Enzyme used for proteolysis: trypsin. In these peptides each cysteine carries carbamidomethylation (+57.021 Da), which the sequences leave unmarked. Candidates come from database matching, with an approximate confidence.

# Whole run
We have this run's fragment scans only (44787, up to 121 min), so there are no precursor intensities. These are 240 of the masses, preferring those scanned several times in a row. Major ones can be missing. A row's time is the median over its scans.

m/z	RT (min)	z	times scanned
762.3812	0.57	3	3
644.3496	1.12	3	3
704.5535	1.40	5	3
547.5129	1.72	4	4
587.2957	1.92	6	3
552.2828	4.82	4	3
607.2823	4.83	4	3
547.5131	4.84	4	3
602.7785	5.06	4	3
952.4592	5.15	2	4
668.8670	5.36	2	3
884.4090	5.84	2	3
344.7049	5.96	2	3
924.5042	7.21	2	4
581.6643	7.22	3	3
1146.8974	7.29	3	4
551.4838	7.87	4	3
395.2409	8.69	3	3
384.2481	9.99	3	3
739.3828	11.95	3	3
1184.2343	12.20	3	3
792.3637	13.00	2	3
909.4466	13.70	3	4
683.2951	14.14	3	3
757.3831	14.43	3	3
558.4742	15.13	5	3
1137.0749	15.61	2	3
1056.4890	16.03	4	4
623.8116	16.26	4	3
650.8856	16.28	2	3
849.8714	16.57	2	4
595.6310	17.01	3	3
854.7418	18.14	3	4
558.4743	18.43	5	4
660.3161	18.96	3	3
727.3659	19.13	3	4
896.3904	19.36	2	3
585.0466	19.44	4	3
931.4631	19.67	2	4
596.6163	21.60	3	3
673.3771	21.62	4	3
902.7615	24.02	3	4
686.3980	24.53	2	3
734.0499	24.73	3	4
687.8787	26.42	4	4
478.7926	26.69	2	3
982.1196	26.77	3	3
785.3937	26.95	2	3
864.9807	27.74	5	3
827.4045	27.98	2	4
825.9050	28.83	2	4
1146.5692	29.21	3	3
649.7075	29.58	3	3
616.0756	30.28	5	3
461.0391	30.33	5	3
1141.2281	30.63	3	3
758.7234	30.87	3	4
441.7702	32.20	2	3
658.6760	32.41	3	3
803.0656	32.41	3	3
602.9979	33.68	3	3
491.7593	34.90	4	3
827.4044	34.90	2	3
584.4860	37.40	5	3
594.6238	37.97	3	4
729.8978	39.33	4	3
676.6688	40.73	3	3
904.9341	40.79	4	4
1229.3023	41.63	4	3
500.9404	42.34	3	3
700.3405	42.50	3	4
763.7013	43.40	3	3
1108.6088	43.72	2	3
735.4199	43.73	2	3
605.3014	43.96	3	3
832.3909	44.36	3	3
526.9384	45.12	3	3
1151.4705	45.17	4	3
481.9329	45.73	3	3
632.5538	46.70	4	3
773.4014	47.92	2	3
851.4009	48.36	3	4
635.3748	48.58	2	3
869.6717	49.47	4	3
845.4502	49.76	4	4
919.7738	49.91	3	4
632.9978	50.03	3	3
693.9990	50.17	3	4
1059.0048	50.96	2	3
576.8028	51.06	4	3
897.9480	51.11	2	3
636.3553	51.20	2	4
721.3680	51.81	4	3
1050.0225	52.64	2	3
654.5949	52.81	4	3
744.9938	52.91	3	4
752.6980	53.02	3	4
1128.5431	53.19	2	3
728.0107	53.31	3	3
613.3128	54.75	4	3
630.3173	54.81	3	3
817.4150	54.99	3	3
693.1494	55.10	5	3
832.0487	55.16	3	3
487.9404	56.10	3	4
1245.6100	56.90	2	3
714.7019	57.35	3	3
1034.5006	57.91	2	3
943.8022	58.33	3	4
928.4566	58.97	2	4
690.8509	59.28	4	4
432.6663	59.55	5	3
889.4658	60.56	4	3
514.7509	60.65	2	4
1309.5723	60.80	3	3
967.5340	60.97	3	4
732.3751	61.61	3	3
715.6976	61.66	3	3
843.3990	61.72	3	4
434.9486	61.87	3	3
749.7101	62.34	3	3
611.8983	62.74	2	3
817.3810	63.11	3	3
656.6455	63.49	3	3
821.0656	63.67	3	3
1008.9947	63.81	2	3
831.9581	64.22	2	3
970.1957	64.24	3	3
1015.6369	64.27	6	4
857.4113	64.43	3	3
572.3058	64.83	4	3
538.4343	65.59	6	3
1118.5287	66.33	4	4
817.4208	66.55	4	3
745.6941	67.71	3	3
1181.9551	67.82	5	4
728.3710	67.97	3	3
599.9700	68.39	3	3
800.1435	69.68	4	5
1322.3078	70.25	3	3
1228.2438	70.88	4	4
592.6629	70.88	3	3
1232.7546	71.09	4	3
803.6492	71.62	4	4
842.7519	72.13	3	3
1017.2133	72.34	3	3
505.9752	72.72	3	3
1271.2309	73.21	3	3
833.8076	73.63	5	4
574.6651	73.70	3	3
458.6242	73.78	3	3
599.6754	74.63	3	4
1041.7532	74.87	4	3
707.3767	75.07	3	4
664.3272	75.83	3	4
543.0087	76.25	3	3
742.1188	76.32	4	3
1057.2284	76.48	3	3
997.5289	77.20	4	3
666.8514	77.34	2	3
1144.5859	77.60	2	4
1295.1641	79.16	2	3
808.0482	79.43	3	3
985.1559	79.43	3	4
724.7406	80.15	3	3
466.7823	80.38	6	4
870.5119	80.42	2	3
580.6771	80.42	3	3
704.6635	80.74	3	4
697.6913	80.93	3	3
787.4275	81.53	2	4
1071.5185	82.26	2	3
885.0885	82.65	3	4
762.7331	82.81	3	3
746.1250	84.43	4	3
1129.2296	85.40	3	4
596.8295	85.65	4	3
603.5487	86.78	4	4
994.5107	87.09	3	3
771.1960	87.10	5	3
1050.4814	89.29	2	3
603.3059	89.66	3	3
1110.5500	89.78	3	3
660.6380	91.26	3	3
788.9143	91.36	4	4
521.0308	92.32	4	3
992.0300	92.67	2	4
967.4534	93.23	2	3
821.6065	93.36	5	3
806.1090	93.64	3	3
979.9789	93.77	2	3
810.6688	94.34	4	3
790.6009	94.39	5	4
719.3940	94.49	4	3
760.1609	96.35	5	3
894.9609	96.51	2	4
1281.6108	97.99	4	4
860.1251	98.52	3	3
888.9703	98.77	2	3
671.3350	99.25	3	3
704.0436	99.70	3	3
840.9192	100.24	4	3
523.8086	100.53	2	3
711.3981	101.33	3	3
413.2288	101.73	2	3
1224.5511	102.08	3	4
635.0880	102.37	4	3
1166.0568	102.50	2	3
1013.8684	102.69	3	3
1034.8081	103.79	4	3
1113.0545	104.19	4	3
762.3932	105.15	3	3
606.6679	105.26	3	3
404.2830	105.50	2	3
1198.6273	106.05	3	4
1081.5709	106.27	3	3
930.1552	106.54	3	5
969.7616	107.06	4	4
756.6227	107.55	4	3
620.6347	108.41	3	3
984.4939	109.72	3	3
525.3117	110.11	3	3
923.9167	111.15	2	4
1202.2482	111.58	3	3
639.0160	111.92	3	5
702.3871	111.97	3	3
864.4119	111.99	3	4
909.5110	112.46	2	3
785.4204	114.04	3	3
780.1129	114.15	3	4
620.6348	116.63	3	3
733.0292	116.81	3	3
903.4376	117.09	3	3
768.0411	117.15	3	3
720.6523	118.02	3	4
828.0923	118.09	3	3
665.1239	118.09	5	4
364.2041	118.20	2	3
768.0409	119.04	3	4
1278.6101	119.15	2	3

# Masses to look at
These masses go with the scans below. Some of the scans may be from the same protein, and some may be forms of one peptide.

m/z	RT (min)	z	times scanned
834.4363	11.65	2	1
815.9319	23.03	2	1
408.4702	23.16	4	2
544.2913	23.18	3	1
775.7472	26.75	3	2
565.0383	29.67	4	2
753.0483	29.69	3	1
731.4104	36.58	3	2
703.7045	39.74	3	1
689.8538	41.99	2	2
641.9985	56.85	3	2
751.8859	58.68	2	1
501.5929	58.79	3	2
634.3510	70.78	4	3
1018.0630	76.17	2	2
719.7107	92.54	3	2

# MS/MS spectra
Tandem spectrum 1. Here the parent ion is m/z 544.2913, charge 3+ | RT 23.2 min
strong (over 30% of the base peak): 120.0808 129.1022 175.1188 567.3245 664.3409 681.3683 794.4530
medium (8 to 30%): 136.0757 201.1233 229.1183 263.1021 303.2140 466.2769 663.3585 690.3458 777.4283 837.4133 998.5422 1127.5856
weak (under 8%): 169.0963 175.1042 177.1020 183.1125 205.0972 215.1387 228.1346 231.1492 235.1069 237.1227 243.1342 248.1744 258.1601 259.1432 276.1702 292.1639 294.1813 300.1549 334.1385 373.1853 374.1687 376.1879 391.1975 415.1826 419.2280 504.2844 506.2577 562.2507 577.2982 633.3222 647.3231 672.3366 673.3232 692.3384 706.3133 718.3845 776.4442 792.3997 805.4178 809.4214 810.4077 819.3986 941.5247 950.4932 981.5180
Assignment: KFDLEGFLNTYKR
Match probability: 99%
What each peak is: y1 175.1188, y2 303.2140, y3 466.2769, y4 567.3245, y5 681.3683, y6 794.4530, y7 941.5247, y8 998.5422, y9 1127.5856, b2 276.1702, b3 391.1975, b4 504.2844, b5 633.3222, b6 690.3458, b7 837.4133, b8 950.4932, y5-H2O 663.3585, y5-NH3 664.3409, y6-H2O 776.4442, y6-NH3 777.4283, y8-NH3 981.5180, b2-H2O 258.1601, b2-NH3 259.1432, b3-H2O 373.1853, b3-NH3 374.1687, b6-H2O 672.3366, b6-NH3 673.3232, b7-H2O 819.3986, a2 248.1744, a7 809.4214, internal-GF-CO 177.1020, internal-DL-CO 201.1233, internal-GF 205.0972, internal-LE-CO 215.1387, internal-LN 228.1346, internal-DL 229.1183, internal-FD-CO 235.1069, internal-LE 243.1342, internal-FD 263.1021, internal-YK 292.1639, internal-LEG 300.1549, internal-EGF 334.1385, internal-FDL 376.1879, internal-DLEG 415.1826, imm F 120.0808, imm Y 136.0757

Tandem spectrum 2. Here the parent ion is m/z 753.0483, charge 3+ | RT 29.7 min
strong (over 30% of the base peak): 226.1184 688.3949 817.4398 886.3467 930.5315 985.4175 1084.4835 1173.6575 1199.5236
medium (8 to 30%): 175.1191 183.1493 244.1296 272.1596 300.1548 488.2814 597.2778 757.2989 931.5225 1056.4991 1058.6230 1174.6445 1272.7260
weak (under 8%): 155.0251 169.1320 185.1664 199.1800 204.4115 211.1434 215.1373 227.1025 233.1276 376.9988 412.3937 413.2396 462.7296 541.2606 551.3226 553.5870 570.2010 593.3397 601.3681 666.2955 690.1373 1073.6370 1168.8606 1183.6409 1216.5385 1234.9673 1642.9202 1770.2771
Assignment: RYYGGCEVVDKIESLAIER
Match probability: 99%
What each peak is: y1 175.1191, y4 488.2814, y5 601.3681, y6 688.3949, y7 817.4398, y8 930.5315, y9 1058.6230, y10 1173.6575, y11 1272.7260, b5 597.2778, b6 757.2989, b7 886.3467, b8 985.4175, b9 1084.4835, b10 1199.5236, a9 1056.4991, internal-DK 244.1296, internal-SLA 272.1596, y8 13C 931.5225, y10 13C 1174.6445

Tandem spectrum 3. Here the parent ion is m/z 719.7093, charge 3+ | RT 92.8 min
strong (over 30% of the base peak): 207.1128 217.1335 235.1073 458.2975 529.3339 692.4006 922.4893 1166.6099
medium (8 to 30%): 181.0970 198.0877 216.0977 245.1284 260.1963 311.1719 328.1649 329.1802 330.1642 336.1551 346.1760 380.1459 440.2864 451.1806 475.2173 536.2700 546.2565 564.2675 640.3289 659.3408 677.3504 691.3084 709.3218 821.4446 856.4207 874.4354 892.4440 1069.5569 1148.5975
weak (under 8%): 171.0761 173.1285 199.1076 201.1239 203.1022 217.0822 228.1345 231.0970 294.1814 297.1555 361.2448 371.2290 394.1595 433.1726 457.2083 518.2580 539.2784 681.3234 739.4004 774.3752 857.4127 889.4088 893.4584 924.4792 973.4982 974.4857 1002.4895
Assignment: AYTDILNTVPFTQ[Deamidated]YAPTIK
Match probability: 99%
What each peak is: y2 260.1963, y3 361.2448, y4 458.2975, y5 529.3339, y6 692.4006, y7 821.4446, y8 922.4893, y9 1069.5569, y10 1166.6099, b2 235.1073, b3 336.1551, b4 451.1806, b5 564.2675, b6 677.3504, b8 892.4440, y4-H2O 440.2864, y10-H2O 1148.5975, b4-H2O 433.1726, b5-H2O 546.2565, b6-H2O 659.3408, b8-H2O 874.4354, b9-H2O 973.4982, b9-NH3 974.4857, a2 207.1128, a5 536.2700, internal-TV-CO 173.1285, internal-PT-H2O 181.0970, internal-NT-H2O 198.0877, internal-PT 199.1076, internal-TV 201.1239, internal-TQ[Deamidated]-CO 203.1022, internal-NT 216.0977, internal-TD 217.0822, internal-PF-CO 217.1335, internal-LN 228.1345, internal-TQ[Deamidated] 231.0970, internal-PF 245.1284, internal-LNT-H2O 311.1719, internal-PFT-H2O 328.1649, internal-LNT 329.1802, internal-TDI 330.1642, internal-PFT 346.1760, internal-YTD 380.1459, internal-TQ[Deamidated]Y 394.1595, internal-PFTQ[Deamidated] 475.2173, internal-PFTQ[Deamidated]YA 709.3218, b8 13C 893.4584

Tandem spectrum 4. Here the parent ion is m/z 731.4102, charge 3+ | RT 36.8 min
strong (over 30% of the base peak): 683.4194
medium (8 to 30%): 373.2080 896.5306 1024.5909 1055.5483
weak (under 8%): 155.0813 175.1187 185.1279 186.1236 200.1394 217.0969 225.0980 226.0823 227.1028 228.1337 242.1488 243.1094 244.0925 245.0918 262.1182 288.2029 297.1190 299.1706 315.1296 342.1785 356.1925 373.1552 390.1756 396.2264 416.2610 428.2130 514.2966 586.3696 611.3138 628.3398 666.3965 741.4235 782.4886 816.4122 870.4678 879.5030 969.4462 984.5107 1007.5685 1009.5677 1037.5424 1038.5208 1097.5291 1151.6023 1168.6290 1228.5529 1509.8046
Assignment: KTGNLNIENALQNVPGIQIR
Match probability: 50%
Other possibilities: KTGNLNIENALQNVPGLQIR, 50%
What each peak is, taking the likeliest candidate: y1 175.1187, y2 288.2029, y3 416.2610, y5 586.3696, y6 683.4194, y7 782.4886, y8 896.5306, y9 1024.5909, b5 514.2966, b6 628.3398, b7 741.4235, b8 870.4678, b9 984.5107, b10 1055.5483, b11 1168.6290, b14 1509.8046, y6-NH3 666.3965, y8-NH3 879.5030, y9-NH3 1007.5685, b6-NH3 611.3138, b10-H2O 1037.5424, b10-NH3 1038.5208, b11-NH3 1151.6023, internal-PG 155.0813, internal-AL 185.1279, internal-NL-CO 200.1394, internal-EN-H2O 226.0823, internal-NL 228.1337, internal-LQ 242.1488, internal-QN 243.1094, internal-EN 244.0925, internal-ENA-H2O 297.1190, internal-NAL 299.1706, internal-ENA 315.1296, internal-NLN 342.1785, internal-LQN 356.1925, internal-PGIQ 396.2264, internal-IENA 428.2130

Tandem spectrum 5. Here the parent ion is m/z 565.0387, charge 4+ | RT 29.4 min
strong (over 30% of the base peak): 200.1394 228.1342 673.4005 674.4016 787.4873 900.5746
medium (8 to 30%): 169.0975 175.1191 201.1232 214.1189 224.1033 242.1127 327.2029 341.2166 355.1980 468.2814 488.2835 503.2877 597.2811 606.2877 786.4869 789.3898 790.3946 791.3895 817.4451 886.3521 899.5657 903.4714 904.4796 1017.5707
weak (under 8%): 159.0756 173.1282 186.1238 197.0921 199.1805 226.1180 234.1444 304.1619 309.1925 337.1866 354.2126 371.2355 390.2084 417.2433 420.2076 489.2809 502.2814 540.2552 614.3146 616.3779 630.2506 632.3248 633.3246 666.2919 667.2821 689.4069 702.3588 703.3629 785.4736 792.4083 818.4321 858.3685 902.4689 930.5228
The same neutral mass as scan 2, at another charge and at about the same time. The peaks in common include that scan's b5, b7, y1, y4, y7 and y8.
Assignment: RYYGGCEVVDKIESLAIER
Match probability: 90%
What each peak is: y1 175.1191, y2 304.1619, y3 417.2433, y4 488.2835, y7 817.4451, y8 930.5228, b4 540.2552, b5 597.2811, b7 886.3521, b16^3 614.3146, a7 858.3685, y4 13C 489.2809

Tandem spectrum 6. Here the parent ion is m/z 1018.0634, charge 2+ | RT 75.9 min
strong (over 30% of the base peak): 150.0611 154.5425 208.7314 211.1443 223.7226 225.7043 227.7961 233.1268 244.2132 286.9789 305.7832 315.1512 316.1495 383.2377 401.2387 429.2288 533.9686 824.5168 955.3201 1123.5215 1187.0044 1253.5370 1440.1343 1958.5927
Assignment: ISDILNDINNVSLQLHVK
Match probability: 60%
What each peak is: y3 383.2377, y7 824.5168, b3 316.1495, b4 429.2288, a4 401.2387

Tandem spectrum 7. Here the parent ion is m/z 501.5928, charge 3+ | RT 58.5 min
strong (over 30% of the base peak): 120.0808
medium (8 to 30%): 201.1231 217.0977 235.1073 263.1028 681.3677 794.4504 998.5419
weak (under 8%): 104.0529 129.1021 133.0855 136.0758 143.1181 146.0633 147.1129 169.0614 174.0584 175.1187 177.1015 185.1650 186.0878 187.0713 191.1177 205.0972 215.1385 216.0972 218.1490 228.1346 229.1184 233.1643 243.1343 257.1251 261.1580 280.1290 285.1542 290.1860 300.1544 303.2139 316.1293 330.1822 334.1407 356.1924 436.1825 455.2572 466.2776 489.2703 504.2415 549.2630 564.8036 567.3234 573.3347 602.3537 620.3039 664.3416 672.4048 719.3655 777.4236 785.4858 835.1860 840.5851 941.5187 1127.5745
Compared with scan 1, this peptide measures about 128.10 Da lighter. The peaks in common include that scan's y2, y3, y4, y5, y6, y7, y8 and y9. Moved by the same mass: that scan's b3 to 263.1028 (b2 here).
Assignment: FDLEGFLNTYKR
Match probability: 99%
What each peak is: y1 175.1187, y2 303.2139, y3 466.2776, y4 567.3234, y5 681.3677, y6 794.4504, y7 941.5187, y8 998.5419, y9 1127.5745, b2 263.1028, y5-NH3 664.3416, y6-NH3 777.4236, a2 235.1073, internal-EG-H2O 169.0614, internal-GF-CO 177.1015, internal-EG 187.0713, internal-DL-CO 201.1231, internal-GF 205.0972, internal-LE-CO 215.1385, internal-NT 216.0972, internal-LN 228.1346, internal-DL 229.1184, internal-FL-CO 233.1643, internal-LE 243.1343, internal-FL 261.1580, internal-LEG 300.1544, internal-EGF-H2O 316.1293, internal-EGF 334.1407, imm F 120.0808, imm Y 136.0758

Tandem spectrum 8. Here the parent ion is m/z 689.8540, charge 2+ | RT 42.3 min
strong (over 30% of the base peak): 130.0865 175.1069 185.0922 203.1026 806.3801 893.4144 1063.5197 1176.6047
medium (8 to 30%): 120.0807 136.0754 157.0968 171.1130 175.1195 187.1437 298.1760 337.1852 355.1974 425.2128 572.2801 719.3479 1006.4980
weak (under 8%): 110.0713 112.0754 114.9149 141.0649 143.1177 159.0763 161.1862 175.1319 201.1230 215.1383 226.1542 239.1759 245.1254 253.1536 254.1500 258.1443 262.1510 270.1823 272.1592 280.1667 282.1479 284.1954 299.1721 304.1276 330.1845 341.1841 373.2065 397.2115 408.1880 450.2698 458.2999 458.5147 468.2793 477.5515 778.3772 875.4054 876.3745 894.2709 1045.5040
Assignment: TTIGLSSFFYSR
Match probability: 99%
What each peak is: y1 175.1195, y2 262.1510, y3 425.2128, y4 572.2801, y5 719.3479, y6 806.3801, y7 893.4144, y8 1006.4980, y9 1063.5197, y10 1176.6047, b2 203.1026, b4 373.2065, y2-NH3 245.1254, y3-NH3 408.1880, y7-H2O 875.4054, y9-H2O 1045.5040, b2-H2O 185.0922, b3-H2O 298.1760, b4-H2O 355.1974, b5-H2O 468.2793, a2 175.1069, internal-IG-CO 143.1177, internal-IG 171.1130, internal-TI-CO 187.1437, internal-LS 201.1230, internal-TI 215.1383, internal-TIG-H2O 254.1500, internal-GLS 258.1443, internal-TIG 272.1592, internal-IGL 284.1954, imm F 120.0807, imm Y 136.0754

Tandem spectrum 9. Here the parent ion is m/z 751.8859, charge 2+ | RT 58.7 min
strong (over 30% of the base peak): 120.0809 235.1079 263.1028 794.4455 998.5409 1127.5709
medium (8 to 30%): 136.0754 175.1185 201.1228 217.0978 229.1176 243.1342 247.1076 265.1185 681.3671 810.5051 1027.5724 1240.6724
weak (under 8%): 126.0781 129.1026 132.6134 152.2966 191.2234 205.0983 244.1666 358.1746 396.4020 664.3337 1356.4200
Same neutral mass as scan 7, at another charge and at about the same time. Shared peaks include scan 7's b2, y1, y5, y6, y8 and y9.
Assignment: FDLEGFLNTYKR
Match probability: 99%
What each peak is: y1 175.1185, y5 681.3671, y6 794.4455, y8 998.5409, y9 1127.5709, y10 1240.6724, b2 263.1028, y5-NH3 664.3337, b3-H2O 358.1746, a2 235.1079, internal-DL-CO 201.1228, internal-GF 205.0983, internal-DL 229.1176, internal-LE 243.1342, internal-TY-H2O 247.1076, internal-TY 265.1185, imm F 120.0809, imm Y 136.0754

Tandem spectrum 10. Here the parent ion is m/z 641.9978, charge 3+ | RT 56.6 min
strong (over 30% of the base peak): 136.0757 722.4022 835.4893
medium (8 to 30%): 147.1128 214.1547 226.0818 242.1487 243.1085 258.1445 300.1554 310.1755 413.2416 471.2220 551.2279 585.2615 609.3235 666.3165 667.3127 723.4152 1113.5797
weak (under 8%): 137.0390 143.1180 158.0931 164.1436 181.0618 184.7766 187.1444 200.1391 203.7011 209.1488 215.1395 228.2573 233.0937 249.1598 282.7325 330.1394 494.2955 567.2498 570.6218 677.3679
Assignment: QNSPTGVQNYLLDAIYK
Match probability: 99%
What each peak is: y1 147.1128, y2 310.1755, y4 494.2955, y5 609.3235, y6 722.4022, y7 835.4893, b2 243.1085, b3 330.1394, b6 585.2615, b2-NH3 226.0818, b6-H2O 567.2498, b7-H2O 666.3165, internal-TGV 258.1445, internal-LDA 300.1554, internal-LLDA 413.2416, imm Y 136.0757, y6 13C 723.4152

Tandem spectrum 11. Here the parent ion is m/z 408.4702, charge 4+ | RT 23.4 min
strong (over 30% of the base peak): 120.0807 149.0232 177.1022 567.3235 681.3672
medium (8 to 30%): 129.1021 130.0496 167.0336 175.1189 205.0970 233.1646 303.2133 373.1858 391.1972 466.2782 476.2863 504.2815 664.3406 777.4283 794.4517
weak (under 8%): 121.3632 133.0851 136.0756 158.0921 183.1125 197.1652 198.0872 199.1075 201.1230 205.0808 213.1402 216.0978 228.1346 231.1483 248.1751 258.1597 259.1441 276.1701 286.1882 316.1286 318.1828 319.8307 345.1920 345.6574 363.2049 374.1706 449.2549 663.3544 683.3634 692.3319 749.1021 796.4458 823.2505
Same neutral mass as scan 1, in a different charge state and at about the same time. Shared peaks include that scan's b3, b4, y1, y2, y3, y4, y5 and y6.
Assignment: KFDLEGFLNTYKR
Match probability: 99%
What each peak is: y1 175.1189, y2 303.2133, y3 466.2782, y4 567.3235, y5 681.3672, y6 794.4517, b2 276.1701, b3 391.1972, b4 504.2815, y1-NH3 158.0921, y2-NH3 286.1882, y3-NH3 449.2549, y5-H2O 663.3544, y5-NH3 664.3406, y6-NH3 777.4283, b2-H2O 258.1597, b2-NH3 259.1441, b3-H2O 373.1858, b3-NH3 374.1706, a2 248.1751, a3 363.2049, a4 476.2863, internal-GF-CO 177.1022, internal-NT-H2O 198.0872, internal-GF 205.0970, internal-NT 216.0978, internal-LN 228.1346, internal-GFL 318.1828, imm F 120.0807, imm Y 136.0756

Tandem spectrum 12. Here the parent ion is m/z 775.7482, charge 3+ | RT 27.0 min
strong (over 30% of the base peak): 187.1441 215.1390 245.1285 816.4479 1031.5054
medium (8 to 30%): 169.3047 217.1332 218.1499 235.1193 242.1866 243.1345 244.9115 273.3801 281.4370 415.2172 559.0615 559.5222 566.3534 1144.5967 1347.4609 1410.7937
Assignment: KLPFVSPHQFILDASYTYAK
Match probability: 60%
What each peak is: y2 218.1499, y9 1031.5054, y10 1144.5967, b2 242.1866

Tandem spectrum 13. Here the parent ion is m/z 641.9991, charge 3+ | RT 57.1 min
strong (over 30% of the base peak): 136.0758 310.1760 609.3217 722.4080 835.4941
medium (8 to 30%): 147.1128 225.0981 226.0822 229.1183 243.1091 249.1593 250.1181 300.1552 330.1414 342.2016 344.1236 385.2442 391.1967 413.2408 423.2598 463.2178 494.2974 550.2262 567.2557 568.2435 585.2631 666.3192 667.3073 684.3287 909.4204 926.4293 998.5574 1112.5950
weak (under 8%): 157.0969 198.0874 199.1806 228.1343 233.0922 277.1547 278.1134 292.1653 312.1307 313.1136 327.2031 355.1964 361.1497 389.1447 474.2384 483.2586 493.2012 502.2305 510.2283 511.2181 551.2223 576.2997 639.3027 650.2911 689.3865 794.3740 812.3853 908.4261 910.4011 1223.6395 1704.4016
Same precursor as scan 10. Recurring here: that scan's b3, b6, y1, y2, y4, y5, y6 and y7.
Assignment: QNSPTGVQNYLLDAIYK
Match probability: 99%
What each peak is: y1 147.1128, y2 310.1760, y3 423.2598, y4 494.2974, y5 609.3217, y6 722.4080, y7 835.4941, y8 998.5574, y9 1112.5950, b2 243.1091, b3 330.1414, b6 585.2631, b7 684.3287, b8 812.3853, b9 926.4293, y2-H2O 292.1653, y10-NH3 1223.6395, b2-H2O 225.0981, b2-NH3 226.0822, b3-H2O 312.1307, b3-NH3 313.1136, b5-H2O 510.2283, b5-NH3 511.2181, b6-H2O 567.2557, b6-NH3 568.2435, b7-H2O 666.3192, b7-NH3 667.3073, b8-H2O 794.3740, b9-H2O 908.4261, internal-GV 157.0969, internal-VQ 228.1343, internal-LD 229.1183, internal-YL-CO 249.1593, internal-NY-CO 250.1181, internal-YL 277.1547, internal-NY 278.1134, internal-LDA 300.1552, internal-LLD 342.2016, internal-PTGV 355.1964, internal-NYL 391.1967, internal-LLDA 413.2408, internal-DAIY 463.2178, internal-PTGVQ 483.2586, imm Y 136.0758

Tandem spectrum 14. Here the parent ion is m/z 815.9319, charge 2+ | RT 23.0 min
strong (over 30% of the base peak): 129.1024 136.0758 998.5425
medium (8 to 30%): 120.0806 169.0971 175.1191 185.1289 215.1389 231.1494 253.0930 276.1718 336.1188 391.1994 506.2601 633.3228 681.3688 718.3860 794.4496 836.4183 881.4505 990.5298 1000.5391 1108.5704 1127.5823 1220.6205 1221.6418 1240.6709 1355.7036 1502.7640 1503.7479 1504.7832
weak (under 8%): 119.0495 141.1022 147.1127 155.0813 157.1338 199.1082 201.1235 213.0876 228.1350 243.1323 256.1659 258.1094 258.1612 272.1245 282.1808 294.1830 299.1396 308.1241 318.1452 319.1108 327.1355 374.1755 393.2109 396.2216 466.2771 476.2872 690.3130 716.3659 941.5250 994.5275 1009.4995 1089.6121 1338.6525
The same neutral mass as scan 11, at another charge and at about the same time. Shared peaks include that scan's b2, b3, y1, y3, y5 and y6.
Assignment: KFDLEGFLNTYKR
Match probability: 99%
What each peak is: y1 175.1191, y3 466.2771, y5 681.3688, y6 794.4496, y7 941.5250, y8 998.5425, y9 1127.5823, y10 1240.6709, y11 1355.7036, y12 1502.7640, b2 276.1718, b3 391.1994, b5 633.3228, y11-NH3 1338.6525, b2-H2O 258.1612, b3-NH3 374.1755, internal-LE-CO 215.1389, internal-LN 228.1350, internal-LE 243.1323, internal-TYK 393.2109, imm F 120.0806, imm Y 136.0758, y12 13C 1503.7479

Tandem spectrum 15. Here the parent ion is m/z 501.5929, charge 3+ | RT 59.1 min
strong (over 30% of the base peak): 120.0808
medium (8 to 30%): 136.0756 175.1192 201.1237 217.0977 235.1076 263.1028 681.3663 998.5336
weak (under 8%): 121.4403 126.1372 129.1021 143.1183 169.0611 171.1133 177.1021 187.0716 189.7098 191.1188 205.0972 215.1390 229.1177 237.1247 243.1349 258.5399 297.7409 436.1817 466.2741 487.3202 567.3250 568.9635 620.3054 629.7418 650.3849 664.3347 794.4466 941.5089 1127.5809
The same precursor as scan 7. The peaks in common include scan 7's y1, y3, y4, y5, y6, y7, y8 and y9.
Assignment: FDLEGFLNTYKR
Match probability: 99%
What each peak is: y1 175.1192, y3 466.2741, y4 567.3250, y5 681.3663, y6 794.4466, y7 941.5089, y8 998.5336, y9 1127.5809, b2 263.1028, y5-NH3 664.3347, a2 235.1076, internal-EG-H2O 169.0611, internal-GF-CO 177.1021, internal-EG 187.0716, internal-DL-CO 201.1237, internal-GF 205.0972, internal-LE-CO 215.1390, internal-DL 229.1177, internal-LE 243.1349, imm F 120.0808, imm Y 136.0756

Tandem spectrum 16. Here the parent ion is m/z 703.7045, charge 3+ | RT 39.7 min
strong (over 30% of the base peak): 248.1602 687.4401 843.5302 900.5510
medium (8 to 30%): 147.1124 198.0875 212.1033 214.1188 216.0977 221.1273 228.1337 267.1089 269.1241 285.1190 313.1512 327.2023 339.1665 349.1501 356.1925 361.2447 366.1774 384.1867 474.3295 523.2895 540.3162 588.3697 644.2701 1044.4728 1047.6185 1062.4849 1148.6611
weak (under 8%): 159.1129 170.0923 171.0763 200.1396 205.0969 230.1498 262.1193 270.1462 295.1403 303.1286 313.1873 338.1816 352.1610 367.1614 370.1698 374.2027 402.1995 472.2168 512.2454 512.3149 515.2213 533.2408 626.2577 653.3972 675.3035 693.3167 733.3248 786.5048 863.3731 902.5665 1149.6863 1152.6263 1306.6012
Assignment: GGTSVQYGPNTFGGVVNIITK
Match probability: 99%
What each peak is: y1 147.1124, y2 248.1602, y3 361.2447, y4 474.3295, y5 588.3697, y6 687.4401, y7 786.5048, y8 843.5302, y9 900.5510, y10 1047.6185, y11 1148.6611, b3 216.0977, b4 303.1286, b5 402.1995, b7 693.3167, b11 1062.4849, y2-H2O 230.1498, b3-H2O 198.0875, b4-H2O 285.1190, b5-H2O 384.1867, b6-H2O 512.2454, b7-H2O 675.3035, b11-H2O 1044.4728, a5 374.2027, internal-VQ-CO 200.1396, internal-FG 205.0969, internal-PN 212.1033, internal-VN 214.1188, internal-VQ 228.1337, internal-FGG 262.1193, internal-GPN 269.1241, internal-PNT-H2O 295.1403, internal-PNT 313.1512, internal-VVN 313.1873, internal-VNI 327.2023, internal-QYG 349.1501, internal-GPNT 370.1698

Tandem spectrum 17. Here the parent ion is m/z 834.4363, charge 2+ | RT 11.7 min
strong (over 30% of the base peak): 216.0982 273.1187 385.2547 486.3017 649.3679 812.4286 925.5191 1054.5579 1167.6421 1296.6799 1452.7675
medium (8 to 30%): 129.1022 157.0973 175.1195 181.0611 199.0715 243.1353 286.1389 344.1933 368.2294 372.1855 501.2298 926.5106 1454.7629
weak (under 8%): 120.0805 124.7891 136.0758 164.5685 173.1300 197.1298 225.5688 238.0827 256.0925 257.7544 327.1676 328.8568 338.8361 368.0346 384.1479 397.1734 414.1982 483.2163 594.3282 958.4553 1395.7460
Assignment: SQGVELELYYTPIR
Match probability: 99%
What each peak is: y1 175.1195, y3 385.2547, y4 486.3017, y5 649.3679, y6 812.4286, y7 925.5191, y8 1054.5579, y9 1167.6421, y10 1296.6799, y11 1395.7460, y12 1452.7675, b2 216.0982, b3 273.1187, b4 372.1855, b5 501.2298, y3-NH3 368.2294, b2-NH3 199.0715, b3-NH3 256.0925, b5-H2O 483.2163, a4 344.1933, internal-GV-CO 129.1022, internal-GV 157.0973, internal-EL 243.1353, internal-GVE 286.1389, internal-QGVE 414.1982, imm Y 136.0758, y7 13C 926.5106

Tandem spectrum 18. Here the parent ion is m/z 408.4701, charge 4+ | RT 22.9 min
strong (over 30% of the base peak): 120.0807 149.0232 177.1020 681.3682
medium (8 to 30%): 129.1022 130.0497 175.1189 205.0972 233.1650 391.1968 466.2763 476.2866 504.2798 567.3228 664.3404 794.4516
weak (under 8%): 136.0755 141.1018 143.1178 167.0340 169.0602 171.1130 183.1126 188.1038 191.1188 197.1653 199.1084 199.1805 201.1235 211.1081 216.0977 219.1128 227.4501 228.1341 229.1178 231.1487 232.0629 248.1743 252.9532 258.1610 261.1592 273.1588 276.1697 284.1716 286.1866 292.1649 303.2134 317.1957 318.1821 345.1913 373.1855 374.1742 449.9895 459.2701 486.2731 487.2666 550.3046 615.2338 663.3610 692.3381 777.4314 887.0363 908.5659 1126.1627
The same precursor as scan 11. The peaks in common include scan 11's b3, b4, y1, y2, y3, y4, y5 and y6.
Assignment: KFDLEGFLNTYKR
Match probability: 99%
What each peak is: y1 175.1189, y2 303.2134, y3 466.2763, y4 567.3228, y5 681.3682, y6 794.4516, b2 276.1697, b3 391.1968, b4 504.2798, y2-NH3 286.1866, y4-NH3 550.3046, y5-H2O 663.3610, y5-NH3 664.3404, y6-NH3 777.4314, b2-H2O 258.1610, b3-H2O 373.1855, b3-NH3 374.1742, a2 248.1743, a4 476.2866, internal-GF-CO 177.1020, internal-NT-CO 188.1038, internal-DL-CO 201.1235, internal-GF 205.0972, internal-NT 216.0977, internal-LN 228.1341, internal-DL 229.1178, internal-FL-CO 233.1650, internal-FL 261.1592, internal-YK 292.1649, internal-GFL 318.1821, imm F 120.0807, imm Y 136.0755

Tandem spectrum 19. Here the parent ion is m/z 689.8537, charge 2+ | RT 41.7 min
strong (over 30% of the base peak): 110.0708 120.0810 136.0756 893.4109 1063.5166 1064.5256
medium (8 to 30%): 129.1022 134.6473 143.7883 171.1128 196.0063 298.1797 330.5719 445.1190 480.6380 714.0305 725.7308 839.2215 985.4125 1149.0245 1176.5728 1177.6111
Assignment: TTIGLSSFFYSR
Match probability: 90%
What each peak is: y7 893.4109, y9 1063.5166, y10 1176.5728, b3-H2O 298.1797, internal-IG 171.1128, imm F 120.0810, imm Y 136.0756

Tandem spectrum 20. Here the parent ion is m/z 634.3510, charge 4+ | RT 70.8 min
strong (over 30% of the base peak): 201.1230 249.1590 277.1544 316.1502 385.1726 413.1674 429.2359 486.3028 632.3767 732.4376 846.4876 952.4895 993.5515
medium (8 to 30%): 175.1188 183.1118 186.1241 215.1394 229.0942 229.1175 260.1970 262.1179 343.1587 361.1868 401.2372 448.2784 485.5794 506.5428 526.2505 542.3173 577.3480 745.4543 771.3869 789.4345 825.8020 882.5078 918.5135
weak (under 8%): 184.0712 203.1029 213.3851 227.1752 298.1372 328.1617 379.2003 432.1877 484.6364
Assignment: ISDILNDINNVSLQLHVKEELK
Match probability: 90%
What each peak is: y2 260.1970, y6 745.4543, y6^3 249.1590, y7 882.5078, b2 201.1230, b3 316.1502, b4 429.2359, b5 542.3173, b7 771.3869, b2-H2O 183.1118, b3-H2O 298.1372, a4 401.2372, internal-NNV 328.1617, internal-LND 343.1587

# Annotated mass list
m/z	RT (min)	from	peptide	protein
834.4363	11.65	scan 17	SQGVELELYYTPIR	TonB-dependent receptor family protein (A0A7K1P0Z6)
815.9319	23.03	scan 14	KFDLEGFLNTYKR	rsfS
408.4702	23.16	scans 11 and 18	KFDLEGFLNTYKR	rsfS
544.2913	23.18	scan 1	KFDLEGFLNTYKR	rsfS
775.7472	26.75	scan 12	KLPFVSPHQFILDASYTYAK (uncertain)	TonB-dependent receptor family protein (A0A7K1P0Z6), if the peptide is right
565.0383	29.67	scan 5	RYYGGCEVVDKIESLAIER	glyA
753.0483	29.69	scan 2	RYYGGCEVVDKIESLAIER	glyA
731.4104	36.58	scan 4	KTGNLNIENALQNVPGIQIR (I or L uncertain)	TonB-dependent receptor family protein (A0A7K1P0Z6)
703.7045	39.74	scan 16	GGTSVQYGPNTFGGVVNIITK	TonB-dependent receptor family protein (A0A7K1P0Z6)
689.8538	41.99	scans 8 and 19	TTIGLSSFFYSR	TonB-dependent receptor family protein (A0A7K1P0Z6)
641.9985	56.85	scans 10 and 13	QNSPTGVQNYLLDAIYK	TonB-dependent receptor family protein (A0A7K1P0Z6)
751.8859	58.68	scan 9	FDLEGFLNTYKR	rsfS
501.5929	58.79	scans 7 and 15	FDLEGFLNTYKR	rsfS
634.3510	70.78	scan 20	ISDILNDINNVSLQLHVKEELK	glyA
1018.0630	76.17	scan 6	ISDILNDINNVSLQLHVK (uncertain)	glyA, if the peptide is right
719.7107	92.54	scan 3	AYTDILNTVPFTQ[Deamidated]YAPTIK	TonB-dependent receptor family protein (A0A7K1P0Z6)

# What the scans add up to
- Scans 1, 7, 9, 11, 14, 15 and 18: 2 peptides of Ribosomal silencing factor RsfS (rsfS, A0A086RX22). These scans cover residues 94-106 of its 113 residues.
- Scans 2, 5 and 20: 2 peptides of Serine hydroxymethyltransferase (glyA, P56089). These scans cover residues 60-78 and 381-402 of its 416 residues. Scan 6 may belong here too.
- Scans 3, 4, 8, 10, 13, 16, 17 and 19: 6 peptides of TonB-dependent receptor family protein (F7218_04630, A0A7K1P0Z6). These scans cover residues 76-95, 159-179, 254-270, 613-626 and 684-714 of its 790 residues. Scan 12 may belong here too.